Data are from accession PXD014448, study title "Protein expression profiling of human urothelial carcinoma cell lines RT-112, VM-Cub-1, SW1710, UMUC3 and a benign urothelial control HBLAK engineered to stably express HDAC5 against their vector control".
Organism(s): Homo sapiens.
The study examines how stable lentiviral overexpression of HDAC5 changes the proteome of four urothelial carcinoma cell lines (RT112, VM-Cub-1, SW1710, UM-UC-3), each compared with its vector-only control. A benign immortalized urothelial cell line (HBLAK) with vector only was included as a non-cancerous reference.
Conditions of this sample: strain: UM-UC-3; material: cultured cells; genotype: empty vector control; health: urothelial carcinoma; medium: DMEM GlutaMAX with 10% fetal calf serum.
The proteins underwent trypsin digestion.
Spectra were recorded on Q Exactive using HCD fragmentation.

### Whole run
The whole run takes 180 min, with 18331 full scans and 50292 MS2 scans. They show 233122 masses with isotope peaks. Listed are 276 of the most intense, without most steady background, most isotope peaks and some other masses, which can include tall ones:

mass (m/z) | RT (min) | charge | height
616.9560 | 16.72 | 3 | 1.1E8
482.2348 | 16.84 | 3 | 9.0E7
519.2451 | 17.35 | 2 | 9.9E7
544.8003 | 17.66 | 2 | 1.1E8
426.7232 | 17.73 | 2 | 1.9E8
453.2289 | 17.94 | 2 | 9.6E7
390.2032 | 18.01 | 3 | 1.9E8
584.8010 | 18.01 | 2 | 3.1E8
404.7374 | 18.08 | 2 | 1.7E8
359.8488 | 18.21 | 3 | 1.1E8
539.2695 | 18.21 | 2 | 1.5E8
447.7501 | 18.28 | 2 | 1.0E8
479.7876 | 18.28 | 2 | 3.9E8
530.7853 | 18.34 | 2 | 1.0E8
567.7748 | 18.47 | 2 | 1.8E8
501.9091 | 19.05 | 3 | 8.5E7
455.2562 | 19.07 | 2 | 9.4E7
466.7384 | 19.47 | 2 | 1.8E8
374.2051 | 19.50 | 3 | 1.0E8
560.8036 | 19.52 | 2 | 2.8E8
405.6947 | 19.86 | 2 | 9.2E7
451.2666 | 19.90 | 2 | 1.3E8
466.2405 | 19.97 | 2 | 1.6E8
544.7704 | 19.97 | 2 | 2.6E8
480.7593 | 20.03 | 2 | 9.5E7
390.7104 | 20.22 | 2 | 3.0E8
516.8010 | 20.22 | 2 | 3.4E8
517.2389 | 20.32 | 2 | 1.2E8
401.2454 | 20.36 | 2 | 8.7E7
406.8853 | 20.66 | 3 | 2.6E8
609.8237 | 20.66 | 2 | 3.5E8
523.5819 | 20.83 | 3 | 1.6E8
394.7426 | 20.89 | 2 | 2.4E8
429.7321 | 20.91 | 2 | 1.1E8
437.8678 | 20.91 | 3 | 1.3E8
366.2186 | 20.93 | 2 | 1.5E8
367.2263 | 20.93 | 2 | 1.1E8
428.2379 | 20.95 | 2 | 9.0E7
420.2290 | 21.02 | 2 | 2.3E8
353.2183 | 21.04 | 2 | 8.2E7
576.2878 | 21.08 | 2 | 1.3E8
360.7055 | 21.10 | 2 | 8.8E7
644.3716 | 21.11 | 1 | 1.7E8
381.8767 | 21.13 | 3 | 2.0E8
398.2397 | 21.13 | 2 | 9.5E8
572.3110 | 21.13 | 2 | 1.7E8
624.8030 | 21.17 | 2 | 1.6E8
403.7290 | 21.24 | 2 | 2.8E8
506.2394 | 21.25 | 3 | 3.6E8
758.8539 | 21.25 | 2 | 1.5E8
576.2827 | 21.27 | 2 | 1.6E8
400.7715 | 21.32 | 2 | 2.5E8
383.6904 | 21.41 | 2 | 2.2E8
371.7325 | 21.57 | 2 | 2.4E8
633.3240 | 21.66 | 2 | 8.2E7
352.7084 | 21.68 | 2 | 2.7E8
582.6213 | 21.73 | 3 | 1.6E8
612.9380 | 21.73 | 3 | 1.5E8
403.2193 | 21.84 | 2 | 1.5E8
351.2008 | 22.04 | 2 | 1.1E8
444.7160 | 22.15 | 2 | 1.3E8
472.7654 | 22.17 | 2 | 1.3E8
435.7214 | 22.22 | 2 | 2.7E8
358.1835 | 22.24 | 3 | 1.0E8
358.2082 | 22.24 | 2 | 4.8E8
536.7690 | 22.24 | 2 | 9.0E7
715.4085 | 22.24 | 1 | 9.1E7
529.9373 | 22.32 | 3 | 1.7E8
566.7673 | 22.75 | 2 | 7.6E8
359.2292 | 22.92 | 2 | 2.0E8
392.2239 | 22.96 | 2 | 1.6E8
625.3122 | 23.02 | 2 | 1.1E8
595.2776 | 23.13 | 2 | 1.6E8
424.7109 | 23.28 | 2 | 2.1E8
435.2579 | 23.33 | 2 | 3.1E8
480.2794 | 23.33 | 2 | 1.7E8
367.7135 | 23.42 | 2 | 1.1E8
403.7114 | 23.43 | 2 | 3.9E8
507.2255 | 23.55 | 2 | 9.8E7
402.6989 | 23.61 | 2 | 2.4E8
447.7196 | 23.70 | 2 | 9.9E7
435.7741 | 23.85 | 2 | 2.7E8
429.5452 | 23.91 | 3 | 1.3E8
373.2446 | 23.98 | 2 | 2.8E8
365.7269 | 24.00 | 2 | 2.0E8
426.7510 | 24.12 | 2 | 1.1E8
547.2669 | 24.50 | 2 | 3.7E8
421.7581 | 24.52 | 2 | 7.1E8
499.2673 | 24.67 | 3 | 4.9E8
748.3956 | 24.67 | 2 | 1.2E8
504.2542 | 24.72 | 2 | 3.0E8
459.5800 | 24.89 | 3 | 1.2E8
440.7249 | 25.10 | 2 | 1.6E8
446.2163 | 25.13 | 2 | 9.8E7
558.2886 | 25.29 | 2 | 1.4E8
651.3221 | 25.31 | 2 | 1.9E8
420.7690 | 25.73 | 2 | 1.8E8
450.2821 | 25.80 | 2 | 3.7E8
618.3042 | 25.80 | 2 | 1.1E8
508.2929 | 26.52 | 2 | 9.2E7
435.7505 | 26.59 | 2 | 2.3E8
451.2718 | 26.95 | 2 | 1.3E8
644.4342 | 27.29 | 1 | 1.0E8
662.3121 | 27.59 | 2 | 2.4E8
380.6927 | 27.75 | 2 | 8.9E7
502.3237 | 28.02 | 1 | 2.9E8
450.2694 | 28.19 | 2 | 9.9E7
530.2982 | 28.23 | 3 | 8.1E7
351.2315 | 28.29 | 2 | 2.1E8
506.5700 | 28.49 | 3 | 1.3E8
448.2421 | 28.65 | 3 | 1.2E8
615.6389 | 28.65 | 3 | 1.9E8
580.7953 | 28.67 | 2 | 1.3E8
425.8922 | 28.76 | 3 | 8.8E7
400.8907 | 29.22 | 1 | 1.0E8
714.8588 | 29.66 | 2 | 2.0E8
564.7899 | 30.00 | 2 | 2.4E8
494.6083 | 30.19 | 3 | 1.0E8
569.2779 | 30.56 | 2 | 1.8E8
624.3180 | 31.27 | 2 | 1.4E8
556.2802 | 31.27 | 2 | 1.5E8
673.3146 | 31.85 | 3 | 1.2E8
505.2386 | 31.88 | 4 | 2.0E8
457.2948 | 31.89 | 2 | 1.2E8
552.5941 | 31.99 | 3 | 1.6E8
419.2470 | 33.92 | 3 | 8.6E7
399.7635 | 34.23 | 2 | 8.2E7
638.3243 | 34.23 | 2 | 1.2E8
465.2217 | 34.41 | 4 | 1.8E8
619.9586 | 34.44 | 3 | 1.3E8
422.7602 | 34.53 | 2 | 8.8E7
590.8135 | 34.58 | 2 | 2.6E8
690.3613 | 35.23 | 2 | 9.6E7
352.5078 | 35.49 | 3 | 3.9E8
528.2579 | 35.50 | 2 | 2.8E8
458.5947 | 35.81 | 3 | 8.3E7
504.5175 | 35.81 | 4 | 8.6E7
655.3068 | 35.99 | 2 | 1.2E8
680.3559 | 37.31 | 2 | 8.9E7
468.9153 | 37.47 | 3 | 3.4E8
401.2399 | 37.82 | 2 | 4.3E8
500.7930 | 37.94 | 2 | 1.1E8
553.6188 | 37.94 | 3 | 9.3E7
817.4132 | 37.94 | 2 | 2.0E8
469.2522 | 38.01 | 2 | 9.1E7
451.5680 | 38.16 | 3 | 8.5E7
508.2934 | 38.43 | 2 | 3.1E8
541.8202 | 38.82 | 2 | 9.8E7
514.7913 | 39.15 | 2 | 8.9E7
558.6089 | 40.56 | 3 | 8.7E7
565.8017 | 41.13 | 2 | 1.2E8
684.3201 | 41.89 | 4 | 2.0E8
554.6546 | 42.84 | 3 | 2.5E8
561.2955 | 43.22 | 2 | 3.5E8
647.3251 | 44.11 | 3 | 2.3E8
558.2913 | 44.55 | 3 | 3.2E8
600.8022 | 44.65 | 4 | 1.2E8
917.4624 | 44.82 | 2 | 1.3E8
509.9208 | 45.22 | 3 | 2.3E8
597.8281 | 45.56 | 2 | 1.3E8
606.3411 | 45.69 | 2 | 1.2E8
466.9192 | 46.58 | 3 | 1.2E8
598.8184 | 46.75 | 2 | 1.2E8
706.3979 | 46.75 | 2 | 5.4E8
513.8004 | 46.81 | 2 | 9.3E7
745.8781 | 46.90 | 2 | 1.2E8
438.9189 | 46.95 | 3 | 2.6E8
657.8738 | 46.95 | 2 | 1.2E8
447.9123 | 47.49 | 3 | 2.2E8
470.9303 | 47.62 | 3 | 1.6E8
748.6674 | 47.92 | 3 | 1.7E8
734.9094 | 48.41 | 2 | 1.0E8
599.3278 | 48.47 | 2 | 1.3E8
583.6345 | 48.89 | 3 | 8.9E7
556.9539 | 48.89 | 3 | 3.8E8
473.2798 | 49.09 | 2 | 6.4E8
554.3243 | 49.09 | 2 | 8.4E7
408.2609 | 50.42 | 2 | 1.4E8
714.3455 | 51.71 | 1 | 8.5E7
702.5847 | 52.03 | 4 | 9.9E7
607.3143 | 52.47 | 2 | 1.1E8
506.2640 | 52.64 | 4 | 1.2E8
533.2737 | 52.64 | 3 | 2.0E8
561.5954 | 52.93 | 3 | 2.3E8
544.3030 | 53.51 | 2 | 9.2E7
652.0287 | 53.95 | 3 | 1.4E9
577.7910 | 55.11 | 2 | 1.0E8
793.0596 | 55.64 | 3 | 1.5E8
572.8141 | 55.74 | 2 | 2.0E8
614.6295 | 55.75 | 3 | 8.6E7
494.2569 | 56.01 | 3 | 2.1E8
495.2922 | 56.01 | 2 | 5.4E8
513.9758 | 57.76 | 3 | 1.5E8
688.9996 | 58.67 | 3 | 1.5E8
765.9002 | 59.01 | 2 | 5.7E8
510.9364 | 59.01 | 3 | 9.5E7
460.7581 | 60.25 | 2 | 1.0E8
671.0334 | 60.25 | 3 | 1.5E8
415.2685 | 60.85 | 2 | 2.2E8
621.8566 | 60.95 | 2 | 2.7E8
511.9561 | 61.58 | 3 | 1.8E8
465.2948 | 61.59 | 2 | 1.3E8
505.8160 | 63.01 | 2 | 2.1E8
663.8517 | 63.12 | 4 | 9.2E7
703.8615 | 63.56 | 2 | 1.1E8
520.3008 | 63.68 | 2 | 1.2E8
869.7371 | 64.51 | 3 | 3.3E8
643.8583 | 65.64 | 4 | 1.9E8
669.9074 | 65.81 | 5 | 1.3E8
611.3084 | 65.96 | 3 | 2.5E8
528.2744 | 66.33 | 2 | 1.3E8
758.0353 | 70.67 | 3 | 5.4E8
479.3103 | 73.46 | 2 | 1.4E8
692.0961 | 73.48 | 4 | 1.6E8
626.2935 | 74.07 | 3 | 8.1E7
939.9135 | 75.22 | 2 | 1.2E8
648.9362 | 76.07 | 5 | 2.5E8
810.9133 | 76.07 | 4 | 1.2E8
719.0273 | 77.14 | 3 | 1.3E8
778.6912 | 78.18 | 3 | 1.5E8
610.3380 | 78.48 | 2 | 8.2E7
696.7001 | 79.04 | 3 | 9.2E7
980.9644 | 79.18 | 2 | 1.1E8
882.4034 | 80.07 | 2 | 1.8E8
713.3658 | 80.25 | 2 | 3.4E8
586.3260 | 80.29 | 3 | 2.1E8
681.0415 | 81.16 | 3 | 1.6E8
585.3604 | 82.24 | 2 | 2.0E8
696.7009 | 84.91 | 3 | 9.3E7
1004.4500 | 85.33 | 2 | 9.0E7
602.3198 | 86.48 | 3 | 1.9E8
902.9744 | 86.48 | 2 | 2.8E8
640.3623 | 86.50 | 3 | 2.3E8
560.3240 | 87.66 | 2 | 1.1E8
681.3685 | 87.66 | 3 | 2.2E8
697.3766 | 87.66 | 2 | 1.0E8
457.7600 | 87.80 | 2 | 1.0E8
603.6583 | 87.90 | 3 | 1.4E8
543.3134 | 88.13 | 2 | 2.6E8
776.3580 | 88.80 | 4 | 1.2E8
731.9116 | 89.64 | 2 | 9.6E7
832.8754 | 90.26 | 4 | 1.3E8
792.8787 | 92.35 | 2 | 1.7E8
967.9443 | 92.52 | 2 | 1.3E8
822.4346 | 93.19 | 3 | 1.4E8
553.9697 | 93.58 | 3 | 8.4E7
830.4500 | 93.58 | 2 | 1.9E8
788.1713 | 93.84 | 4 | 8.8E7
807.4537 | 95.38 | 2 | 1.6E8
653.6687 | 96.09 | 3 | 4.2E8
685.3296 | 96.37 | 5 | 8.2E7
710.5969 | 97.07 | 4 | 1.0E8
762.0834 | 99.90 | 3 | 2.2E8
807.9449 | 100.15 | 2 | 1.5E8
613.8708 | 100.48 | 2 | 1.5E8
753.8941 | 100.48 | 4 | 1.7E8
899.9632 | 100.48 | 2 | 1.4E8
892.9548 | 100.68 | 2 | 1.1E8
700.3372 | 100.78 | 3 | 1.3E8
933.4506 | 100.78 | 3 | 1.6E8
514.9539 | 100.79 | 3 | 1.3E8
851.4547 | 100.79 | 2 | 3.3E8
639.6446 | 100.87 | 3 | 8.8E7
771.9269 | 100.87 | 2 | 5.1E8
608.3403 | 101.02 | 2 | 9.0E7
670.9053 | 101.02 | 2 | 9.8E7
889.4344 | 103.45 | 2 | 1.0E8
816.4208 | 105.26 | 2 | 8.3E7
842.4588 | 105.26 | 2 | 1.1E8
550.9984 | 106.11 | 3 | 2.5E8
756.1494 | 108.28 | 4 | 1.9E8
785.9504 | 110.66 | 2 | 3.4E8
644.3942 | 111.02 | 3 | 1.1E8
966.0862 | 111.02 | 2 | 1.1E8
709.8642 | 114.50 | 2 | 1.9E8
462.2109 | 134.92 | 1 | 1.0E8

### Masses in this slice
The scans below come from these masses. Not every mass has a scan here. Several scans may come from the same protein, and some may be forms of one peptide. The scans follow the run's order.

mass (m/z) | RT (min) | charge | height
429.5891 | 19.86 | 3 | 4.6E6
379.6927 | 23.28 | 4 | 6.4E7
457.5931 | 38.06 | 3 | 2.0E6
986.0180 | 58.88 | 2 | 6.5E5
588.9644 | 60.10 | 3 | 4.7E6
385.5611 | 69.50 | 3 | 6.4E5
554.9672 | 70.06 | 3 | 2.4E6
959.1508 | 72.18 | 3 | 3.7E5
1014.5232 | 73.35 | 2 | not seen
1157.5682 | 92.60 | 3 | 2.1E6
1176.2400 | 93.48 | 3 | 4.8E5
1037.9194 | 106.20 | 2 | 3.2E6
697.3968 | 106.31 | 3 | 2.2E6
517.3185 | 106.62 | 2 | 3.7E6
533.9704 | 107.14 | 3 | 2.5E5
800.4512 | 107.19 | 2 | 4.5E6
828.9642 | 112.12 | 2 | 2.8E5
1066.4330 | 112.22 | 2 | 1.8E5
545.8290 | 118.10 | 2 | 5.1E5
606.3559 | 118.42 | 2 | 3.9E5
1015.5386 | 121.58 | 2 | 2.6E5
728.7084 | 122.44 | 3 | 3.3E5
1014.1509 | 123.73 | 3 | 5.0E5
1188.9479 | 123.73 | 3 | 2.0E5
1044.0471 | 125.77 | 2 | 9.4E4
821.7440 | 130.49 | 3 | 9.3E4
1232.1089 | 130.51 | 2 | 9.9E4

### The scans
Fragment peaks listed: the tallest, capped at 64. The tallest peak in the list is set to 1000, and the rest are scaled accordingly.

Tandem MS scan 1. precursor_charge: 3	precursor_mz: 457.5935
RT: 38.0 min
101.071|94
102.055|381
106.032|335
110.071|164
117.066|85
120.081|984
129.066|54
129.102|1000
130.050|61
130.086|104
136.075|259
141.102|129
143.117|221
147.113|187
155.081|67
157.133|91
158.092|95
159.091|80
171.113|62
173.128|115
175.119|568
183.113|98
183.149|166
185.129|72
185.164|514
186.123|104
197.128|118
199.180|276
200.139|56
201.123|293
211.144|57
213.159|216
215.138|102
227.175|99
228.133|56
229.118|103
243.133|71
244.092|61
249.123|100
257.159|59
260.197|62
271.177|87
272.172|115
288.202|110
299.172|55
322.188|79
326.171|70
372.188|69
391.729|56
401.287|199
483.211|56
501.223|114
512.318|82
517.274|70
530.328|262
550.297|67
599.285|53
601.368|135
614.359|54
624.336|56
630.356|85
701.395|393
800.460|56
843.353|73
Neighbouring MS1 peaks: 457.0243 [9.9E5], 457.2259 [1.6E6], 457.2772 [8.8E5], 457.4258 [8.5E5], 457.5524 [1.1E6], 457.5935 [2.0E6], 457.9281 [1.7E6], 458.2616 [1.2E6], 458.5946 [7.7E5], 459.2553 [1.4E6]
Best match: [Carbamidomethyl]-KLEVNEAELLR - low; KLE[Carbamidomethyl]VNEAELLR - very low; K[Carbamidomethyl]LEVNEAELLR - very low
From: Caveolae-associated protein 1 (CAVIN1, Q6NZI2), if the peptide is right
Assigned peaks (best match): immonium E = 102.06, b2-H2O++ = 141.10, y1-NH3 = 158.09, y1 = 175.12, b1 = 186.12, y2-NH3 = 271.18, y2 = 288.20, y3 = 401.29, y4-H2O = 512.32, y4 = 530.33, y5 = 601.37, b5-NH3 = 624.34

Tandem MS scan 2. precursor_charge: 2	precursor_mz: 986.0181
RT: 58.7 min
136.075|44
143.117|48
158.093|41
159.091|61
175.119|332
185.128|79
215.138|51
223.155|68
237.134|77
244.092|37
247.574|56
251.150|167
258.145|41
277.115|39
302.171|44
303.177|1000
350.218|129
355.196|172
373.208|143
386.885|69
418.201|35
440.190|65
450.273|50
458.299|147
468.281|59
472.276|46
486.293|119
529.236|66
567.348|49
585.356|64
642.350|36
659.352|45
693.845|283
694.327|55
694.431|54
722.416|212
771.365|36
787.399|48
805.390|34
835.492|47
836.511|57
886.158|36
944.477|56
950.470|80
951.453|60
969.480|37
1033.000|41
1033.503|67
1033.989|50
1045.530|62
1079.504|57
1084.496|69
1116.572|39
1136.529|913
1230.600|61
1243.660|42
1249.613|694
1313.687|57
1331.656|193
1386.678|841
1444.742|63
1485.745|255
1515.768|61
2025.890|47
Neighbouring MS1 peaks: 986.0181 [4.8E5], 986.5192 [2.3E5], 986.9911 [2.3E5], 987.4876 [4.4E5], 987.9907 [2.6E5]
Best match: LASTLVHLGEYQAAVDGAR - high
From: Clathrin heavy chain 1 (CLTC, Q00610)
Assigned peaks: immonium Y = 136.08, y1-NH3 = 158.09, y1 = 175.12, b2 = 185.13, internal TL = 215.14, internal HL-CO = 223.16, internal VH = 237.13, internal DGA = 244.09, internal HL = 251.15, internal STL = 302.17, y3 = 303.18, internal LVH = 350.22, b4-H2O = 355.20, b4 = 373.21, y4 = 418.20, a5 = 458.30, b5-H2O = 468.28, b5 = 486.29, b6-H2O = 567.35, b6 = 585.36, y7 = 659.35, y13++ = 693.85, b7 = 722.42, y8 = 787.40, b8 = 835.49, y9 = 950.47, y10 = 1079.50, y11 = 1136.53, y12 = 1249.61, y13 = 1386.68, y14 = 1485.75
Looks chimeric with: EAAWAITNATSGGTPEQIR, charge 2, m/z 986.99; its peaks: b5 = 529.24, y9 = 944.48, y10 = 1045.53, y12 = 1230.60, y13 = 1331.66, y14 = 1444.74, y15 = 1515.77

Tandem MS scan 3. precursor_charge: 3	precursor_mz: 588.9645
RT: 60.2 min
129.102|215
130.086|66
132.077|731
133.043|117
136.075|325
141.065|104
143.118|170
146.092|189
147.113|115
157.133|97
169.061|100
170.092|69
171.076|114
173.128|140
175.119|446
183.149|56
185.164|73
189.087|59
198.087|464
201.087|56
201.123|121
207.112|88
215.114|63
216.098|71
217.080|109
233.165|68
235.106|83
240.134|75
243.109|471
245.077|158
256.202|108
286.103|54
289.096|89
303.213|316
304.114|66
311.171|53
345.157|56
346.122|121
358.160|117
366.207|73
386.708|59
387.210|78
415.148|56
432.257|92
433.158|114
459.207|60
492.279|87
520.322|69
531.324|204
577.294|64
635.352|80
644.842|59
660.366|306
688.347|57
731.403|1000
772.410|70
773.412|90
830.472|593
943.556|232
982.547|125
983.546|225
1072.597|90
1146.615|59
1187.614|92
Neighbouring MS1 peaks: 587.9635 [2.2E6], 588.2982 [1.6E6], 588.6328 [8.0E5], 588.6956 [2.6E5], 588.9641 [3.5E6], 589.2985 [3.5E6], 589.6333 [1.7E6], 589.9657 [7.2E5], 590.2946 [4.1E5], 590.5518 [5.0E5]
Best match: [Carbamidomethyl]-GQFSTDELVAEVEKR - medium
From: Clathrin heavy chain 1 (CLTC, Q00610) (or a close relative), if the peptide is right
Assigned peaks: internal ST-H2O = 171.08, y1 = 175.12, internal ST = 189.09, internal AE = 201.09, internal FS-CO = 207.11, a2 = 215.11, internal TD = 217.08, internal FS = 235.11, b2 = 243.11, internal DE = 245.08, internal STD-H2O = 286.10, y2 = 303.21, internal STD = 304.11, internal TDE = 346.12, internal DEL = 358.16, y6++ = 366.21, y3 = 432.26, internal STDE = 433.16, internal TDEL = 459.21, y4 = 531.32, y11++ = 644.84, y5 = 660.37, y6 = 731.40, y7 = 830.47, y8 = 943.56, y9 = 1072.60, y10 = 1187.61

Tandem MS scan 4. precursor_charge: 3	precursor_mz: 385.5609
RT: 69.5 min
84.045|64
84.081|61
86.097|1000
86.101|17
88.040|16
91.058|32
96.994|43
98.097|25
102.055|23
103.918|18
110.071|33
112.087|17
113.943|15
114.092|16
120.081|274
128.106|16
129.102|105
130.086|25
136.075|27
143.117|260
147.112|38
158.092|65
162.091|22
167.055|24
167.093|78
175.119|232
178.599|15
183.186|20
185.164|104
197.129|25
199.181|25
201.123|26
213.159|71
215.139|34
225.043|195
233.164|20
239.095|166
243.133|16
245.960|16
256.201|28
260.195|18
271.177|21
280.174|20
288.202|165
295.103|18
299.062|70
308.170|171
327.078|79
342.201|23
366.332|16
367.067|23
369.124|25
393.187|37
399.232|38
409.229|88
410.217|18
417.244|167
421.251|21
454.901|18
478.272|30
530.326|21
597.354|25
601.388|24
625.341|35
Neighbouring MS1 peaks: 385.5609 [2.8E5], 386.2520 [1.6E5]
Best match: [Carbamidomethyl]-LHLGFIEIR - low; LH[Carbamidomethyl]LGFIEIR - very low
From: Putative RNA-binding protein Luc7-like 2 (LUC7L2, Q9Y383), if the peptide is right
Assigned peaks (best match): immonium E-H2O = 84.05, immonium L/I = 86.10, immonium E = 102.06, immonium H = 110.07, immonium R-NH3 = 112.09, immonium F = 120.08, a1 = 143.12, y1-NH3 = 158.09, y1 = 175.12, internal IE-CO = 215.14, internal IE = 243.13, y2-NH3 = 271.18, a2 = 280.17, y2 = 288.20, b2 = 308.17, y3-H2O = 399.23, y3 = 417.24, b3 = 421.25, b4 = 478.27, y4 = 530.33, b5 = 625.34

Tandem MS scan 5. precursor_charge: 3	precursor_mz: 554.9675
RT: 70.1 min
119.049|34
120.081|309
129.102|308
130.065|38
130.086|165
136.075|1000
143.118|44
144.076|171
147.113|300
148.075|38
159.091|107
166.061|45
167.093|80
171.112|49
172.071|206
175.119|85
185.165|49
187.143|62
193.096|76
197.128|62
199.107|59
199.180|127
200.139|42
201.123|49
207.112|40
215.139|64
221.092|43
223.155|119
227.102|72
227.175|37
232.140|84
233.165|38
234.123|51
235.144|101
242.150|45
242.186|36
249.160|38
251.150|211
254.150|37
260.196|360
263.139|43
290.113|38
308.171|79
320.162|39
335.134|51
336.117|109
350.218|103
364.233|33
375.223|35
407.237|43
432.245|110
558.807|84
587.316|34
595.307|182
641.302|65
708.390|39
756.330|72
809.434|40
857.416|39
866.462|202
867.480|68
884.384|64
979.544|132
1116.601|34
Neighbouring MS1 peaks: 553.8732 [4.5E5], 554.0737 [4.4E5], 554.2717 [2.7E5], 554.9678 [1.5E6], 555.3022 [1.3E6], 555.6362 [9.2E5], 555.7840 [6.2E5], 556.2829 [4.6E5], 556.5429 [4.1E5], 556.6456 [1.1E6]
Best match: [Carbamidomethyl]-GGYVLHIGTIYGDLK - medium
From: Alanine--tRNA ligase, cytoplasmic (AARS1, P49588), if the peptide is right
Assigned peaks: y1-H2O = 129.10, y1-NH3 = 130.09, immonium Y = 136.08, internal IG-CO = 143.12, a2 = 144.08, y1 = 147.11, internal IG = 171.11, b2 = 172.07, internal TI-CO = 187.14, internal GY-CO = 193.10, internal TI-H2O = 197.13, internal TI = 215.14, internal GY = 221.09, internal LH-CO = 223.16, internal YV-CO = 235.14, y2-H2O = 242.19, internal LH = 251.15, y2 = 260.20, internal YV = 263.14, internal HIG = 308.17, internal GYV = 320.16, b3 = 335.13, internal YGD = 336.12, internal VLH = 350.22, internal LHI = 364.23, y3 = 375.22, y4 = 432.25, y10++ = 558.81, y5 = 595.31, y6 = 708.39, y7 = 809.43, y8 = 866.46, y9 = 979.54, y10 = 1116.60

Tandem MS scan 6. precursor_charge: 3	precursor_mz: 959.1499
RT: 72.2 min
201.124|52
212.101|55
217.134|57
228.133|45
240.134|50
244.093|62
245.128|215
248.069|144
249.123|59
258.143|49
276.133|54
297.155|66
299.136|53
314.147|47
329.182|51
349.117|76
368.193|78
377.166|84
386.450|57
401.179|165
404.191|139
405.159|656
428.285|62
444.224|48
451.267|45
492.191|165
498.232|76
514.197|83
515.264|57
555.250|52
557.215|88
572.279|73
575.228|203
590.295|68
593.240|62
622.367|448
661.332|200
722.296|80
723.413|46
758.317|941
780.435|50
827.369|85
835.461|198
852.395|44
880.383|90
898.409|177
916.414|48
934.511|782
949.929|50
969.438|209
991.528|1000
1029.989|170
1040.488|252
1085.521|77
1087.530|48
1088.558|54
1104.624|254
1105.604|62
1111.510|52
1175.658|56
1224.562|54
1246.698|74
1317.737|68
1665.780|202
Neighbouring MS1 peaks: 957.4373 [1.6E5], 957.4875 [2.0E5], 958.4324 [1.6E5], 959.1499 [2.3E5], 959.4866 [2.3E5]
Best match: AGFQSVAPSGGAGASGGAGAAAALGPGGTPGPPVR - fairly high
From: SWI/SNF-related matrix-associated actin-dependent regulator of chromatin subfamily D member 1 (SMARCD1, Q96GM5)
Assigned peaks: internal GPG = 212.10, b3 = 276.13, internal PSGG = 299.14, b4 = 404.19, y4-NH3 = 451.27, b6-H2O = 572.28, b6 = 590.30, y6 = 622.37, b7 = 661.33, y7 = 723.41, y8 = 780.44, y10 = 934.51, y11 = 991.53, b13 = 1087.53, y12 = 1104.62, y13 = 1175.66, y14 = 1246.70, y15 = 1317.74

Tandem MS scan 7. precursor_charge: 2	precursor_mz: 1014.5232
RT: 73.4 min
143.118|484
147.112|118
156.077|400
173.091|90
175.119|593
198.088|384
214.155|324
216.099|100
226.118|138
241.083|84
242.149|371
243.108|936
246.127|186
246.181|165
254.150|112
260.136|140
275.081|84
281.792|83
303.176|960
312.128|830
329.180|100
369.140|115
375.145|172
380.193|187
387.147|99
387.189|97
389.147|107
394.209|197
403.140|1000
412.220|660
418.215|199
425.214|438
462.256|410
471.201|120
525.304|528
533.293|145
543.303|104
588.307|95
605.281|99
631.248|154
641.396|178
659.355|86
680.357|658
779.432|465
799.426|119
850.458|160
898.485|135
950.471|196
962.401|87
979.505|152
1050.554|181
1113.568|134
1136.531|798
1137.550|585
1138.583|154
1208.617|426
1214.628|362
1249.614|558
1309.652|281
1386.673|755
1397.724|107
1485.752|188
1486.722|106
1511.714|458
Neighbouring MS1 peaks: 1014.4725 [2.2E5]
Compared with scan 2, the neutral mass is about 57.01 Da heavier. Recurring here: scan 2's y1, y3, y7, y9, y11, y12, y13 and y14. Shifted by that mass: scan 2's b5 to 543.30, b7 to 779.43.
Best match: [Carbamidomethyl]-LASTLVHLGEYQAAVDGAR - medium
From: Clathrin heavy chain 1 (CLTC, Q00610), if the peptide is right
Assigned peaks: a1 = 143.12, y1 = 175.12, a2 = 214.16, b2 = 242.15, y3 = 303.18, b3 = 329.18, b4-H2O = 412.22, b5-H2O = 525.30, b5 = 543.30, y6 = 588.31, y7 = 659.36, b7 = 779.43, y9 = 950.47, y11 = 1136.53, y12 = 1249.61, y13 = 1386.67, y14 = 1485.75

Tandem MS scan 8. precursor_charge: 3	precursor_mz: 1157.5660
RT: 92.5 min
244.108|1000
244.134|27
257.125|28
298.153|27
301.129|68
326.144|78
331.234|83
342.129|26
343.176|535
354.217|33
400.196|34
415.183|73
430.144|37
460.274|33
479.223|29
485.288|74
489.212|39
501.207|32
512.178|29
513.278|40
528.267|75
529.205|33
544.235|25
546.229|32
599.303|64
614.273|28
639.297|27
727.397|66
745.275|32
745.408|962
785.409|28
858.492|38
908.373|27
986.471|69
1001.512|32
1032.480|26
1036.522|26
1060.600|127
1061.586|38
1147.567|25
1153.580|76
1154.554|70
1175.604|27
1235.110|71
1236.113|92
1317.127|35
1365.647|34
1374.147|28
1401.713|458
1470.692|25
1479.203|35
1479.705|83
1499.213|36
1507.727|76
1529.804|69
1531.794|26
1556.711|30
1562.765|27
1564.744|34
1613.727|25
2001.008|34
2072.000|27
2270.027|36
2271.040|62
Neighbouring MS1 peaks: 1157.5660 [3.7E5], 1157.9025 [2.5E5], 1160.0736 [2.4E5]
Best match: GWVLGPNNYYSFASQQQKPEDTTIPSTELAK selected as M+1 - low; GWVLGPNN[Deamidated]YYSFASQQQKPEDTTIPSTELAK - very low; GWVLGPN[Deamidated]NYYSFASQQQKPEDTTIPSTELAK - very low
From: 26S proteasome non-ATPase regulatory subunit 8 (PSMD8, P48556)
Assigned peaks (best match): b2 = 244.11, internal QQ = 257.13, internal PNN = 326.14, y3 = 331.23, internal PED = 342.13, b3 = 343.18, internal PSTE = 415.18, y4 = 460.27, a5 = 485.29, internal PNNY = 489.21, b5 = 513.28, internal PSTEL = 528.27, internal PSTELA = 599.30, y7-H2O = 727.40, y7 = 745.41, y8 = 858.49, y19++ = 1036.52, y10 = 1060.60, y21++ = 1153.58, y11 = 1175.60, y22++ = 1235.11, y13 = 1401.71, y26-NH3++ = 1470.69, y26++ = 1479.20, y26++ isotope = 1479.71, y27-NH3++ = 1499.21, y27++ = 1507.73, y14 = 1529.80, b14 = 1556.71, y18 = 2001.01

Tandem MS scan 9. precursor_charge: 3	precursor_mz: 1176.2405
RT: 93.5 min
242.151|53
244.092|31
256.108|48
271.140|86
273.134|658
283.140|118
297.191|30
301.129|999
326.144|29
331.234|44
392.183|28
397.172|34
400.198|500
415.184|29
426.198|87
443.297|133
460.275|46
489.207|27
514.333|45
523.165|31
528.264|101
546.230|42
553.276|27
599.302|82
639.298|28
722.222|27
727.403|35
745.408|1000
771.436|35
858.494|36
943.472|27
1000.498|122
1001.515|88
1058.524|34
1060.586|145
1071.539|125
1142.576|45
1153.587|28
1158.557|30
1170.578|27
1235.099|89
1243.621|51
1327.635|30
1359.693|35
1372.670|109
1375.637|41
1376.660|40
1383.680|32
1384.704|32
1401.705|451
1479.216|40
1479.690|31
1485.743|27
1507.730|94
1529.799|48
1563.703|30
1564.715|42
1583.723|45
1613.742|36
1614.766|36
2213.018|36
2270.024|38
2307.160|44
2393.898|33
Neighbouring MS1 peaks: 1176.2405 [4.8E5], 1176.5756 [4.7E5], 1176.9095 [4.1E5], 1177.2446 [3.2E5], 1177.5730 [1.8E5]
Best match: [Carbamidomethyl]-GWVLGPNNYYSFASQQQKPEDTTIPSTELAK - very low
From: 26S proteasome non-ATPase regulatory subunit 8 (PSMD8, P48556), if the peptide is right
Assigned peaks: a2 = 273.13, b2 = 301.13, internal PNN = 326.14, y3 = 331.23, b3 = 400.20, internal PSTE = 415.18, y4 = 460.28, internal PNNY = 489.21, internal PSTEL = 528.26, internal PSTELA = 599.30, y7-H2O = 727.40, y7 = 745.41, y8 = 858.49, b9 = 1058.52, y10 = 1060.59, y21++ = 1153.59, precursor-NH3+++ = 1170.58, y22++ = 1235.10, y13-H2O = 1383.68, y13-NH3 = 1384.70, y13 = 1401.71, y26++ = 1479.22, y27++ = 1507.73, y14 = 1529.80, b14 = 1613.74

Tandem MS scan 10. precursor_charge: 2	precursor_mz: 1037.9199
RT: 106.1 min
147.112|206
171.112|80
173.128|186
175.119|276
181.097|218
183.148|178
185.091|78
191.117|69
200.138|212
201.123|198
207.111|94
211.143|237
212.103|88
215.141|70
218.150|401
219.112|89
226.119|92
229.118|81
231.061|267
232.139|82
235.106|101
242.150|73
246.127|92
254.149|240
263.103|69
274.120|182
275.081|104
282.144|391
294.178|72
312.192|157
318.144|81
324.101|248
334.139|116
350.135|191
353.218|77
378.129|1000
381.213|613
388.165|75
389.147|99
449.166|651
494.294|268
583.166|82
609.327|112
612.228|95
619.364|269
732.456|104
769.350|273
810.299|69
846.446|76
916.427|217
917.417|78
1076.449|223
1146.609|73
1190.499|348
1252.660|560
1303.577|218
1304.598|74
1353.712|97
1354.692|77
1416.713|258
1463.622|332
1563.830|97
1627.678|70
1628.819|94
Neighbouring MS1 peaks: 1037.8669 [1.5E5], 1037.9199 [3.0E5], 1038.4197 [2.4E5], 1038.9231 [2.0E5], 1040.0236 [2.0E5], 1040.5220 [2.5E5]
Best match: DDFAYC[Carbamidomethyl]LNC[Carbamidomethyl]FC[Carbamidomethyl]DLYAK - high
From: Four and a half LIM domains protein 2 (FHL2, Q14192)
Assigned peaks: y1 = 147.11, internal FA-CO = 191.12, y2-H2O = 200.14, y2-NH3 = 201.12, internal AY-CO = 207.11, y2 = 218.15, internal FA = 219.11, internal DL = 229.12, b2 = 231.06, internal AY = 235.11, internal C[Carbamidomethyl]L-CO = 246.13, internal DF = 263.10, internal C[Carbamidomethyl]L = 274.12, internal NC[Carbamidomethyl] = 275.08, internal YC[Carbamidomethyl] = 324.10, internal DFA = 334.14, a3 = 350.14, b3 = 378.13, y3 = 381.21, internal C[Carbamidomethyl]LN = 388.17, internal C[Carbamidomethyl]DL = 389.15, b4 = 449.17, y4 = 494.29, internal C[Carbamidomethyl]FC[Carbamidomethyl]D = 583.17, y5 = 609.33, b5 = 612.23, y6 = 769.35, y7 = 916.43, y8 = 1076.45, y9 = 1190.50, y10 = 1303.58, y11 = 1463.62

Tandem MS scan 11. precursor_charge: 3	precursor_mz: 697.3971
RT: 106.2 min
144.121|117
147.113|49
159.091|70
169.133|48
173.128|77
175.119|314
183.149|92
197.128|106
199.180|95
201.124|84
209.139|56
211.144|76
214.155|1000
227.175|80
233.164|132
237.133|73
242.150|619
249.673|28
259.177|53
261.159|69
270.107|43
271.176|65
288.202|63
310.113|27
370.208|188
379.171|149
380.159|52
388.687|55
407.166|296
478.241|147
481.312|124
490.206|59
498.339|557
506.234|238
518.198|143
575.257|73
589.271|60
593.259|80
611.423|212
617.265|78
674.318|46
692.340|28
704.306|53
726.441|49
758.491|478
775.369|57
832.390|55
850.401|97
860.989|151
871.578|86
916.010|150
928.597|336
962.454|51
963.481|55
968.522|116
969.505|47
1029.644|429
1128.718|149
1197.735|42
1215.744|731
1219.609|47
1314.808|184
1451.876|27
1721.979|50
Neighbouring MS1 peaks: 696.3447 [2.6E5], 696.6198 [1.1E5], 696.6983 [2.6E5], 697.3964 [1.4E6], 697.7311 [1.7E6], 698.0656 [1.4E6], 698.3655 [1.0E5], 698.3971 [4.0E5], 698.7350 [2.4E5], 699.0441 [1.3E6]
Best match: [Carbamidomethyl]-IAQPGDHVSVTGIFLPILR - medium
From: DNA replication licensing factor MCM7 (MCM7, P33993), if the peptide is right
Assigned peaks: internal VT-CO = 173.13, y1 = 175.12, internal LP-CO = 183.15, internal IL-CO = 199.18, internal VT = 201.12, internal HV-CO = 209.14, internal LP = 211.14, a2 = 214.16, internal IL = 227.18, internal IF-CO = 233.16, internal HV = 237.13, b2 = 242.15, y4++ = 249.67, internal IF = 261.16, internal PGD = 270.11, y2-NH3 = 271.18, y2 = 288.20, internal GDH = 310.11, b3 = 370.21, b7++ = 388.69, internal PGDH = 407.17, y4-NH3 = 481.31, y4 = 498.34, internal PGDHV = 506.23, y5 = 611.42, y13++ = 726.44, y6 = 758.49, y16++ = 860.99, y7 = 871.58, y17-H2O++ = 916.01, y8 = 928.60, y9 = 1029.64, y10 = 1128.72, y11-H2O = 1197.74, y11 = 1215.74, b12 = 1219.61, y12 = 1314.81, y13 = 1451.88

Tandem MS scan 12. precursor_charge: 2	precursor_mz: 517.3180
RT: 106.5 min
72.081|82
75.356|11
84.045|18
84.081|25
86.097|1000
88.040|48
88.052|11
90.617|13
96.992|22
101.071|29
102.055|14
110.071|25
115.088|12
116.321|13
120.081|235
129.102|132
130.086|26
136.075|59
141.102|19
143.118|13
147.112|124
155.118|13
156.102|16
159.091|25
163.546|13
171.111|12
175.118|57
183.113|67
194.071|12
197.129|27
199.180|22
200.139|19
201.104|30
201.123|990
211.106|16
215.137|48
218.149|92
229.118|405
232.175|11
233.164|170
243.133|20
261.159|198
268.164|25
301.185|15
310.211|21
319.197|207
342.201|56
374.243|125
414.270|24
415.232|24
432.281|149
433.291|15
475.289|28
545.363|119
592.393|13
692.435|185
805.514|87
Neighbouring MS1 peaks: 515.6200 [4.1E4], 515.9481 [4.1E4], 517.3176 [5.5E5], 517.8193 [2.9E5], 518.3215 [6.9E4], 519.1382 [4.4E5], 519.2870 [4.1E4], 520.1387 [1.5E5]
Best match: DLLFILTAK - high
From: DNA damage-binding protein 1 (DDB1, Q16531)
Assigned peaks: immonium K-NH3 = 84.08, immonium L/I = 86.10, a1 = 88.04, immonium F = 120.08, y1-H2O = 129.10, y1-NH3 = 130.09, y1 = 147.11, internal LT-H2O = 197.13, y2-H2O = 200.14, a2 = 201.12, b2-H2O = 211.11, internal LT = 215.14, y2 = 218.15, b2 = 229.12, internal LF-CO = 233.16, internal LF = 261.16, y3-H2O = 301.19, y3 = 319.20, b3 = 342.20, internal LLF = 374.24, y4-H2O = 414.27, y4 = 432.28, internal FILT = 475.29, y5 = 545.36, y6 = 692.44, y7 = 805.51

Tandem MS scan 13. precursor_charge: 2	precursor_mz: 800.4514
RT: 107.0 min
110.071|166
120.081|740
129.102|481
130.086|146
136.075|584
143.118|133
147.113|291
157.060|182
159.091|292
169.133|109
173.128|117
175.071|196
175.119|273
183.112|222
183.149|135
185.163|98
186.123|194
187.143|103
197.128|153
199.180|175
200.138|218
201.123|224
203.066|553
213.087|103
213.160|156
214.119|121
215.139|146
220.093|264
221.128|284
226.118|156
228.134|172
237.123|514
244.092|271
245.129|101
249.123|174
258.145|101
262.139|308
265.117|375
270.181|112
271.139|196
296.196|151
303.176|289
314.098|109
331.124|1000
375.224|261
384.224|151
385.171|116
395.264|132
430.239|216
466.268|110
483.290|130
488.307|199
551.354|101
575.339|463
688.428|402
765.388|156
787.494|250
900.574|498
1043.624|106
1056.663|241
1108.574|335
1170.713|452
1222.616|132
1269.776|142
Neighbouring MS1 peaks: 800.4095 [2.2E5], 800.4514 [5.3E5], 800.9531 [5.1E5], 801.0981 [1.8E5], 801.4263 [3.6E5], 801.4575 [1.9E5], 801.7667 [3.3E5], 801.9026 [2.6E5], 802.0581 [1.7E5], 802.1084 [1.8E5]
Best match: SDQVNGVLVLSLLDK - high
From: Caveolae-associated protein 1 (CAVIN1, Q6NZI2)
Assigned peaks: y1-H2O = 129.10, y1-NH3 = 130.09, y1 = 147.11, a2 = 175.07, b2 = 203.07, y2 = 262.14, internal GVL = 270.18, internal VNG = 271.14, b3-NH3 = 314.10, b3 = 331.12, y3 = 375.22, internal NGVL = 384.22, y4 = 488.31, y5 = 575.34, y6 = 688.43, y7 = 787.49, y8 = 900.57, y10 = 1056.66, y11 = 1170.71, y12 = 1269.78

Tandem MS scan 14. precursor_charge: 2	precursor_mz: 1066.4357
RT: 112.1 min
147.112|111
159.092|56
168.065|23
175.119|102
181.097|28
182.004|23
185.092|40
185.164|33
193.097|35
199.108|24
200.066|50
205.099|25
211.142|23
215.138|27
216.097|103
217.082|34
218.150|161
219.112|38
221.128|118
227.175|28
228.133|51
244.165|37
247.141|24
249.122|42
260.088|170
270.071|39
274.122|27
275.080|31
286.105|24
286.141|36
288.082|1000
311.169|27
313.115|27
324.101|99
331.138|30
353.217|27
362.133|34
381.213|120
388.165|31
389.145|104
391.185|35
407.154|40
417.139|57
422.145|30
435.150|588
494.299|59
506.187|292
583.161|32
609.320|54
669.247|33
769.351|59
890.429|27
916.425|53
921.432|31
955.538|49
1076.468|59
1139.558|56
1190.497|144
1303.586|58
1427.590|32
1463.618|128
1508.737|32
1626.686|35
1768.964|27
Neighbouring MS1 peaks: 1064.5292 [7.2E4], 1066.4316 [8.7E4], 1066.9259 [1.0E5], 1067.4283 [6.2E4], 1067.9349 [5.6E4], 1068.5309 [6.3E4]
Compared with scan 10, the neutral mass is about 57.03 Da heavier. Shared peaks include scan 10's y4, y5, y6, y7, y8, y9, y10 and y11. Moved by the same mass: that scan's b3 to 435.15, b4 to 506.19, b5 to 669.25.
Best match: [Carbamidomethyl]-DDFAYC[Carbamidomethyl]LNC[Carbamidomethyl]FC[Carbamidomethyl]DLYAK - medium
From: Four and a half LIM domains protein 2 (FHL2, Q14192), if the peptide is right
Assigned peaks: y1 = 147.11, y2 = 218.15, internal FA = 219.11, internal LN = 228.13, a2 = 260.09, b2-H2O = 270.07, internal C[Carbamidomethyl]L = 274.12, internal NC[Carbamidomethyl] = 275.08, b2 = 288.08, internal YC[Carbamidomethyl] = 324.10, y3 = 381.21, internal C[Carbamidomethyl]LN = 388.17, internal C[Carbamidomethyl]DL = 389.15, a3 = 407.15, b3-H2O = 417.14, b3 = 435.15, y4 = 494.30, b4 = 506.19, internal C[Carbamidomethyl]FC[Carbamidomethyl]D = 583.16, y5 = 609.32, b5 = 669.25, y6 = 769.35, y7 = 916.43, y8 = 1076.47, y9 = 1190.50, y10 = 1303.59, y11 = 1463.62, y12 = 1626.69

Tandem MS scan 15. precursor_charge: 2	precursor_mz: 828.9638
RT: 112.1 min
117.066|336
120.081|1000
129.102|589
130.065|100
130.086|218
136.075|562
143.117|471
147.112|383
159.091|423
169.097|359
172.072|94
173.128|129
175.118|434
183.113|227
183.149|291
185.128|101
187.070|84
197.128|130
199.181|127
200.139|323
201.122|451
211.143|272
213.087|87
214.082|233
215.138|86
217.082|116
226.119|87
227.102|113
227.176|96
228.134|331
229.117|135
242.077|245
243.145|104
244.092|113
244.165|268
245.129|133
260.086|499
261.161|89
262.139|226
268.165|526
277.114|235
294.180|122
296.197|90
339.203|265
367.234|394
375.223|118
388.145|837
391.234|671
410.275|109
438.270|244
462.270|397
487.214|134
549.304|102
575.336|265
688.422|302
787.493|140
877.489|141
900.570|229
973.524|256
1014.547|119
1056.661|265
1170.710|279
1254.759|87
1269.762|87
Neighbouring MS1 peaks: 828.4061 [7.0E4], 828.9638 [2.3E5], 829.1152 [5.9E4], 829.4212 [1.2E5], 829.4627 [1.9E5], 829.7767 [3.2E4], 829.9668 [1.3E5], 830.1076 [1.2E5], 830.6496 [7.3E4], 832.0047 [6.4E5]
Relative to scan 13, the neutral mass is about 57.02 Da heavier. Recurring here: scan 13's y3, y5, y6, y7, y8, y10, y11 and y12. Moved by the same mass: scan 13's b2 to 260.09, b3 to 388.15.
Best match: [Carbamidomethyl]-SDQVNGVLVLSLLDK - medium
From: Caveolae-associated protein 1 (CAVIN1, Q6NZI2), if the peptide is right
Assigned peaks: a1 = 117.07, y1-H2O = 129.10, y1-NH3 = 130.09, y1 = 147.11, b2-H2O = 242.08, b2 = 260.09, y2 = 262.14, y3 = 375.22, b3 = 388.15, b4 = 487.21, y5 = 575.34, y6 = 688.42, y7 = 787.49, y8 = 900.57, y10 = 1056.66, y11 = 1170.71, y12 = 1269.76

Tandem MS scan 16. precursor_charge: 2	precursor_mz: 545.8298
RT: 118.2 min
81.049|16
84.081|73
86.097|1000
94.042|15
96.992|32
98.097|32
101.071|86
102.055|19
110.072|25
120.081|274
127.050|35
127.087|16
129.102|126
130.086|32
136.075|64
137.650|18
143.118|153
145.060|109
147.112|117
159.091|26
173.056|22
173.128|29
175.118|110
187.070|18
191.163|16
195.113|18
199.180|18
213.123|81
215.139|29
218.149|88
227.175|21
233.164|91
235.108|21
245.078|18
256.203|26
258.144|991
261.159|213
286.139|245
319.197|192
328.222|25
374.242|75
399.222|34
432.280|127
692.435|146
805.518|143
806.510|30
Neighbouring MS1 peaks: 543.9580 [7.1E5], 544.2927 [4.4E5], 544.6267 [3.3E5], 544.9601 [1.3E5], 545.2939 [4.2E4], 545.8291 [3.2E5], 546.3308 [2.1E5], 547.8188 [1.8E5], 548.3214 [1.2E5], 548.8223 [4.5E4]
Compared with scan 12, the neutral mass is about 57.02 Da heavier. Shared peaks include that scan's y1, y2, y3, y4, y6 and y7. Moved by the same mass: that scan's b2 to 286.14, b3 to 399.22.
Best match: [Carbamidomethyl]-DLLFILTAK - fairly high
From: DNA damage-binding protein 1 (DDB1, Q16531)
Assigned peaks: immonium K-NH3 = 84.08, immonium L/I = 86.10, immonium F = 120.08, y1-H2O = 129.10, y1-NH3 = 130.09, a1 = 145.06, y1 = 147.11, b1 = 173.06, internal LL-CO = 199.18, internal LT = 215.14, y2 = 218.15, internal LL = 227.18, internal LF-CO = 233.16, a2 = 258.14, internal LF = 261.16, b2 = 286.14, y3 = 319.20, internal ILT = 328.22, internal LLF = 374.24, b3 = 399.22, y4 = 432.28, y6 = 692.44, y7 = 805.52

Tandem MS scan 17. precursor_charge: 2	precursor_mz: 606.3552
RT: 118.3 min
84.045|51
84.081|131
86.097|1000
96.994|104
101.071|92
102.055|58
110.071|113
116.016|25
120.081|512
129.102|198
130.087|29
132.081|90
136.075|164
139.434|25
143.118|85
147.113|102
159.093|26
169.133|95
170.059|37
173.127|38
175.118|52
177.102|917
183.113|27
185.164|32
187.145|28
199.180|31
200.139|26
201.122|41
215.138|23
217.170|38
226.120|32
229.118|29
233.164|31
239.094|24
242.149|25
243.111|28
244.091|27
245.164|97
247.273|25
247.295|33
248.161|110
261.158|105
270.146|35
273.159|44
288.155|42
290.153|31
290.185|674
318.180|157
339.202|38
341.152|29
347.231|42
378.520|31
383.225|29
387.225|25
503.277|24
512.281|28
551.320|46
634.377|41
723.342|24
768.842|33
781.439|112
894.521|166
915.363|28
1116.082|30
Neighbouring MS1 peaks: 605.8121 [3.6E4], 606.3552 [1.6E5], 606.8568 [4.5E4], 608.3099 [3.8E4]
Best match: VAFLRLNHNK - fairly high
From: Keratocan (KERA, O60938)
Assigned peaks: immonium K-NH3 = 84.08, immonium L/I = 86.10, immonium H = 110.07, immonium F = 120.08, y1-H2O = 129.10, y1-NH3 = 130.09, a2 = 143.12, y1 = 147.11, y2 = 261.16, a3 = 290.19, b3 = 318.18, y6 = 781.44, y7 = 894.52

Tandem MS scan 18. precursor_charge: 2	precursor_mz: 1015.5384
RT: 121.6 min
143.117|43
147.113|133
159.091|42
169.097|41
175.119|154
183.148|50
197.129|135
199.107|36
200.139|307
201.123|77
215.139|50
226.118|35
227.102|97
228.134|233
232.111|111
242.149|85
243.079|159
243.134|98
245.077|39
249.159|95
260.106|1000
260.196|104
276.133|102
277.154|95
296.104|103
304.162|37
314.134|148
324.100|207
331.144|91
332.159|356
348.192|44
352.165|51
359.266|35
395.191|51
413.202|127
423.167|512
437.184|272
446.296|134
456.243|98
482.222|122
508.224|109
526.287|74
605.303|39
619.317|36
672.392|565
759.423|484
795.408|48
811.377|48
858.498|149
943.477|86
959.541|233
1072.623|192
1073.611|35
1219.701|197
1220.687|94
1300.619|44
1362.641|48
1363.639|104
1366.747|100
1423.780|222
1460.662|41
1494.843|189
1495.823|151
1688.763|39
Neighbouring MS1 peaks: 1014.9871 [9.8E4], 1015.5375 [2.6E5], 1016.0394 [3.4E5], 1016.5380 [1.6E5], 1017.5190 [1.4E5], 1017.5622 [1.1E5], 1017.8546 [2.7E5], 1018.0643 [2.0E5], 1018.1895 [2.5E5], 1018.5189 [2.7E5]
Best match: VC[Carbamidomethyl]YIAGFFLTVSPESVLK - high
From: Adenosine kinase (ADK, P55263)
Assigned peaks: y1 = 147.11, internal LT-H2O = 197.13, internal PE-CO = 199.11, internal TV = 201.12, internal LT = 215.14, internal PE = 227.10, a2 = 232.11, internal IAG = 242.15, internal YI-CO = 249.16, b2 = 260.11, y2 = 260.20, internal AGF = 276.13, internal YI = 277.15, internal C[Carbamidomethyl]Y-CO = 296.10, internal SPE = 314.13, internal C[Carbamidomethyl]Y = 324.10, internal YIA = 348.19, internal GFF = 352.17, y3 = 359.27, internal VSPE = 413.20, b3 = 423.17, internal C[Carbamidomethyl]YI = 437.18, y4 = 446.30, internal C[Carbamidomethyl]YIA = 508.22, internal PESVL = 526.29, y6 = 672.39, y7 = 759.42, b7 = 811.38, y8 = 858.50, y9 = 959.54, y10 = 1072.62, y11 = 1219.70, y12 = 1366.75, y13 = 1423.78

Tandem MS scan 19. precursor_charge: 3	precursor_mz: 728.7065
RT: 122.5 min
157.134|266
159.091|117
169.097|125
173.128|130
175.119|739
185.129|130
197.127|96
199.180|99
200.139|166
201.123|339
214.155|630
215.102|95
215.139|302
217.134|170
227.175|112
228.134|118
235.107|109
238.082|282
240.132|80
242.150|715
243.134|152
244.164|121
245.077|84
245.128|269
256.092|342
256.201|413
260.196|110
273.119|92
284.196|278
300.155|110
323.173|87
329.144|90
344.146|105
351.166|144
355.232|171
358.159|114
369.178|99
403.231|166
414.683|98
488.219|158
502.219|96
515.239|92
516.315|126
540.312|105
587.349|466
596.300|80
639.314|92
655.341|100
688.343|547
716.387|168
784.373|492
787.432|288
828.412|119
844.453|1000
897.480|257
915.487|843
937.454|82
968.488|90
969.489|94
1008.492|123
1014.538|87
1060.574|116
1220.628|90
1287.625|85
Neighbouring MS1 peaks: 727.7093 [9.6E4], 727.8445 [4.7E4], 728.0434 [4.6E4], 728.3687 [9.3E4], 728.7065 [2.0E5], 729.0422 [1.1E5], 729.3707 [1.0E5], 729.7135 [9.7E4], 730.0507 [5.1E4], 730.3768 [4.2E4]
Best match: [Carbamidomethyl]-ALINADELASDVAGAEALLDR - medium
From: Spectrin alpha chain, non-erythrocytic 1 (SPTAN1, Q13813), if the peptide is right
Assigned peaks: internal LA-CO = 157.13, y1 = 175.12, internal LA = 185.13, internal LI-CO = 199.18, internal IN-CO = 200.14, a2 = 214.16, internal DV = 215.10, internal EL-CO = 215.14, internal LI = 227.18, internal IN = 228.13, b2 = 242.15, internal EL = 243.13, internal DE = 245.08, y2-NH3 = 273.12, internal AGAE = 329.14, b3 = 355.23, internal DEL = 358.16, y3 = 403.23, y4 = 516.32, b5 = 540.31, y5 = 587.35, b6 = 655.34, y6 = 716.39, b7 = 784.37, y7 = 787.43, y8 = 844.45, b8 = 897.48, y9 = 915.49, b9 = 968.49, b9 isotope = 969.49, y10 = 1014.54

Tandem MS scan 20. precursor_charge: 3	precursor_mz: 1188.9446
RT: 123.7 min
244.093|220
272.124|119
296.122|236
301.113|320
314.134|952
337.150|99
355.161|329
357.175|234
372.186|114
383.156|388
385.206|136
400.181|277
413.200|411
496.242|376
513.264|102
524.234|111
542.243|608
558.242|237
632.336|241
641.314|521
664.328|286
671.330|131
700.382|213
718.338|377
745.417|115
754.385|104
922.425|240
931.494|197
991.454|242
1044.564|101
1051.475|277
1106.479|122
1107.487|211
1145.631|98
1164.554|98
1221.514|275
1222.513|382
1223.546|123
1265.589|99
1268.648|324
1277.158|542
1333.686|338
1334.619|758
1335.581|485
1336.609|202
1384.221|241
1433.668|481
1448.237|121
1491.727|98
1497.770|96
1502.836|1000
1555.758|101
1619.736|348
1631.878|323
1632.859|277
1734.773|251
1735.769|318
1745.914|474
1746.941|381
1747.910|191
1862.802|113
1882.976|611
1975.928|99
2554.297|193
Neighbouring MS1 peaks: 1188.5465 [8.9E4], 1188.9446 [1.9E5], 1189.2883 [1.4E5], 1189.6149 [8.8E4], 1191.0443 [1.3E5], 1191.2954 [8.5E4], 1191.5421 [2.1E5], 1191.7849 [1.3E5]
Best match: GSIPTDVEVLPTETEIHNEPFLTLWLTQVER selected as M+1 - low
From: Proliferation marker protein Ki-67 (MKI67, P46013), if the peptide is right
Assigned peaks: internal PTD-H2O = 296.12, internal PTD = 314.13, internal QVE = 357.18, internal PTDV = 413.20, internal PTDVE = 542.24, internal PTETE = 558.24, y5 = 632.34, internal PTDVEV = 641.31, y6 = 745.42, y7 = 931.49, y8 = 1044.56, y9 = 1145.63, y21-NH3++ = 1268.65, y21++ = 1277.16, y22++ = 1333.69, y12 = 1502.84, y13 = 1631.88, y14 = 1745.91, y15 = 1882.98

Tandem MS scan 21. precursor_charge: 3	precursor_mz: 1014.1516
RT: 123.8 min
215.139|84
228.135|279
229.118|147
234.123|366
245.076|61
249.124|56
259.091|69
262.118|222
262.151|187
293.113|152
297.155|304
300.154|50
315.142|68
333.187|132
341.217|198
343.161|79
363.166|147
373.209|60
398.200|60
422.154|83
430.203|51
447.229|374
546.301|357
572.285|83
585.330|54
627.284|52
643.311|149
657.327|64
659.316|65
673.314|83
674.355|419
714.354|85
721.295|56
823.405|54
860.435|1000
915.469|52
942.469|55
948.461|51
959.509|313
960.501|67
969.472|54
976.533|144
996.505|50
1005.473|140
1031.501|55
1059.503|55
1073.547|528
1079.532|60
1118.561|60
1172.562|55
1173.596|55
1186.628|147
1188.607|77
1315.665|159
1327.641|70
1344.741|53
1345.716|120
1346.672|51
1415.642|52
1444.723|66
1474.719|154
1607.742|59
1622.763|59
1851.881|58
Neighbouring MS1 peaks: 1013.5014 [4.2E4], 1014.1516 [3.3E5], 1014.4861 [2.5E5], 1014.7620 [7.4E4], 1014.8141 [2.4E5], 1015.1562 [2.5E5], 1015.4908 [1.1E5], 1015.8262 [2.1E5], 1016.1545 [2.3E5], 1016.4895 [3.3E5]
Best match: [Carbamidomethyl]-GFTPAQFQAALDEYEELNVWQVNASR - medium
From: DNA replication licensing factor MCM7 (MCM7, P33993), if the peptide is right
Assigned peaks: internal LN = 228.14, internal LD = 229.12, a2 = 234.12, internal DE = 245.08, internal FT = 249.12, internal EE = 259.09, b2 = 262.12, y2 = 262.15, internal EY = 293.11, internal PAQ = 297.16, internal ALD = 300.15, internal WQ = 315.14, y3 = 333.19, b3 = 363.17, internal TPAQ = 398.20, internal EYE = 422.15, y4-NH3 = 430.20, y4 = 447.23, y5 = 546.30, internal PAQFQ = 572.29, y6-NH3 = 657.33, b6 = 659.32, y6 = 674.36, y12-NH3++ = 714.35, y7 = 860.44, y8-NH3 = 942.47, y8 = 959.51, b9 = 1005.47, b10-NH3 = 1059.50, y9 = 1073.55, b11-NH3 = 1172.56, y10 = 1186.63, y11 = 1315.67, b13-H2O = 1415.64, y12 = 1444.72

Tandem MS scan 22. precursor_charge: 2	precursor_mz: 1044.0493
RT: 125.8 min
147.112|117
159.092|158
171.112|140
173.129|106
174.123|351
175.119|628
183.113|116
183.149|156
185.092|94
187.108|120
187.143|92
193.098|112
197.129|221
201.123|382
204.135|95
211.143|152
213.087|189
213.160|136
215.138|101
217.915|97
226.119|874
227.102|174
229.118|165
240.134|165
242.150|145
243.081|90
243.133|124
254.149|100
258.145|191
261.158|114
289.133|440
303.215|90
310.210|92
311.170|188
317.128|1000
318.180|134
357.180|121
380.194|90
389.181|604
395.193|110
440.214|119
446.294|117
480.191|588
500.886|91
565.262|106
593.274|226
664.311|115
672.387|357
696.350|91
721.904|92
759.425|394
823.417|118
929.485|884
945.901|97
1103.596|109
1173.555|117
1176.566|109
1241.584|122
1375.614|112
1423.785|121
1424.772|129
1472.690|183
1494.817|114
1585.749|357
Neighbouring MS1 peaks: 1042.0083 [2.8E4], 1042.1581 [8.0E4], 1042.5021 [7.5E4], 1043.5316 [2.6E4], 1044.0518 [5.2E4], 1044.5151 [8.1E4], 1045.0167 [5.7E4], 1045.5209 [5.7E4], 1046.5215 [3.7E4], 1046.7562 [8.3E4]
Best match: [Carbamidomethyl]-VC[Carbamidomethyl]YIAGFFLTVSPESVLK - low
From: Adenosine kinase (ADK, P55263), if the peptide is right
Assigned peaks: y1 = 147.11, internal IAG = 242.15, a2 = 289.13, b2 = 317.13, y4 = 446.29, b3 = 480.19, b4 = 593.27, b5 = 664.31, y6 = 672.39, y7 = 759.43, y13 = 1423.79, y14 = 1494.82

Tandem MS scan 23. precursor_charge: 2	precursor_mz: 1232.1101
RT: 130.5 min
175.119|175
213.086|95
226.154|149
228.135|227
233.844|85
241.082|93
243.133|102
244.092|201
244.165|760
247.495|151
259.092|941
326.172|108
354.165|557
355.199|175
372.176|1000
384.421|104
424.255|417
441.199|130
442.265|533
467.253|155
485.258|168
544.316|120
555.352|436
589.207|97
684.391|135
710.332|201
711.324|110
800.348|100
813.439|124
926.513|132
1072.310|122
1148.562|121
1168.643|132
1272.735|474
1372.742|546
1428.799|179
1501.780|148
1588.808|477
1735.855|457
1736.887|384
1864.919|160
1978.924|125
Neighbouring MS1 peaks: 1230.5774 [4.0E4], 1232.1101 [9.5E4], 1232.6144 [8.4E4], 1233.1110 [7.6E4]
Best match: EELLNEFSEGFELLEELPTPK - high
From: EEF1A lysine methyltransferase 2 (EEF1AKMT2, Q5JPI9)
Assigned peaks: y2-H2O = 226.15, internal LN = 228.14, b2-H2O = 241.08, internal EL = 243.13, internal NE = 244.09, y2 = 244.17, b2 = 259.09, b3-H2O = 354.17, b3 = 372.18, y4-H2O = 424.26, y4 = 442.27, b4-H2O = 467.25, b4 = 485.26, y5 = 555.35, y6 = 684.39, b6-H2O = 710.33, b6-NH3 = 711.32, y7 = 813.44, y8 = 926.51, y10 = 1168.64, y12 = 1372.74, y13 = 1501.78, y14 = 1588.81, y16 = 1864.92

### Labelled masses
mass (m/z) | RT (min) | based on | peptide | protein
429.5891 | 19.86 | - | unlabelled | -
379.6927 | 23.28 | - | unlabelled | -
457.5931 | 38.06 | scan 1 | [Carbamidomethyl]-KLEVNEAELLR (only a guess) | CAVIN1, if the peptide is right
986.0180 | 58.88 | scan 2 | LASTLVHLGEYQAAVDGAR | CLTC
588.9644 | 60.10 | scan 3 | [Carbamidomethyl]-GQFSTDELVAEVEKR (uncertain) | CLTC (or a close relative), if the peptide is right
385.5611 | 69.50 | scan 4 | [Carbamidomethyl]-LHLGFIEIR (uncertain) | LUC7L2, if the peptide is right
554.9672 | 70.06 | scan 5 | [Carbamidomethyl]-GGYVLHIGTIYGDLK (uncertain) | AARS1, if the peptide is right
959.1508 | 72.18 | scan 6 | AGFQSVAPSGGAGASGGAGAAAALGPGGTPGPPVR | SMARCD1
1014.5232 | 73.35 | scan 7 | [Carbamidomethyl]-LASTLVHLGEYQAAVDGAR (uncertain) | CLTC, if the peptide is right
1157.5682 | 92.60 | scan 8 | GWVLGPNNYYSFASQQQKPEDTTIPSTELAK selected as M+1 (modification uncertain) | PSMD8
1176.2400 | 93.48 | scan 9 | [Carbamidomethyl]-GWVLGPNNYYSFASQQQKPEDTTIPSTELAK (only a guess) | PSMD8, if the peptide is right
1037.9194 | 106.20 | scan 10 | DDFAYC[Carbamidomethyl]LNC[Carbamidomethyl]FC[Carbamidomethyl]DLYAK | FHL2
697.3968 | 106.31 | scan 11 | [Carbamidomethyl]-IAQPGDHVSVTGIFLPILR (uncertain) | MCM7, if the peptide is right
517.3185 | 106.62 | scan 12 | DLLFILTAK | DDB1
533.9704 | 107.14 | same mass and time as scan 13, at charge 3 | SDQVNGVLVLSLLDK | CAVIN1
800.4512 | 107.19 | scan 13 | SDQVNGVLVLSLLDK | CAVIN1
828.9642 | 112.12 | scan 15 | [Carbamidomethyl]-SDQVNGVLVLSLLDK (uncertain) | CAVIN1, if the peptide is right
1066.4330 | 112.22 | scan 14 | [Carbamidomethyl]-DDFAYC[Carbamidomethyl]LNC[Carbamidomethyl]FC[Carbamidomethyl]DLYAK (uncertain) | FHL2, if the peptide is right
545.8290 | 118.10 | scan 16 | [Carbamidomethyl]-DLLFILTAK | DDB1
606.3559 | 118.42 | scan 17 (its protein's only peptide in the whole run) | VAFLRLNHNK | KERA (rests on one peptide)
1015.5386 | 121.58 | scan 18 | VC[Carbamidomethyl]YIAGFFLTVSPESVLK | ADK
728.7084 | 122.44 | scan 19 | [Carbamidomethyl]-ALINADELASDVAGAEALLDR (uncertain) | SPTAN1, if the peptide is right
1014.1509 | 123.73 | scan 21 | [Carbamidomethyl]-GFTPAQFQAALDEYEELNVWQVNASR (uncertain) | MCM7, if the peptide is right
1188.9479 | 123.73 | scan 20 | GSIPTDVEVLPTETEIHNEPFLTLWLTQVER selected as M+1 (only a guess) | MKI67, if the peptide is right
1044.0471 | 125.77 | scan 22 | [Carbamidomethyl]-VC[Carbamidomethyl]YIAGFFLTVSPESVLK (only a guess) | ADK, if the peptide is right
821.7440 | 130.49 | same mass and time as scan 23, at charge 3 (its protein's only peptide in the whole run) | EELLNEFSEGFELLEELPTPK | EEF1AKMT2 (rests on one peptide)
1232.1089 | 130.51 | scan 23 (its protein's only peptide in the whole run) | EELLNEFSEGFELLEELPTPK | EEF1AKMT2 (rests on one peptide)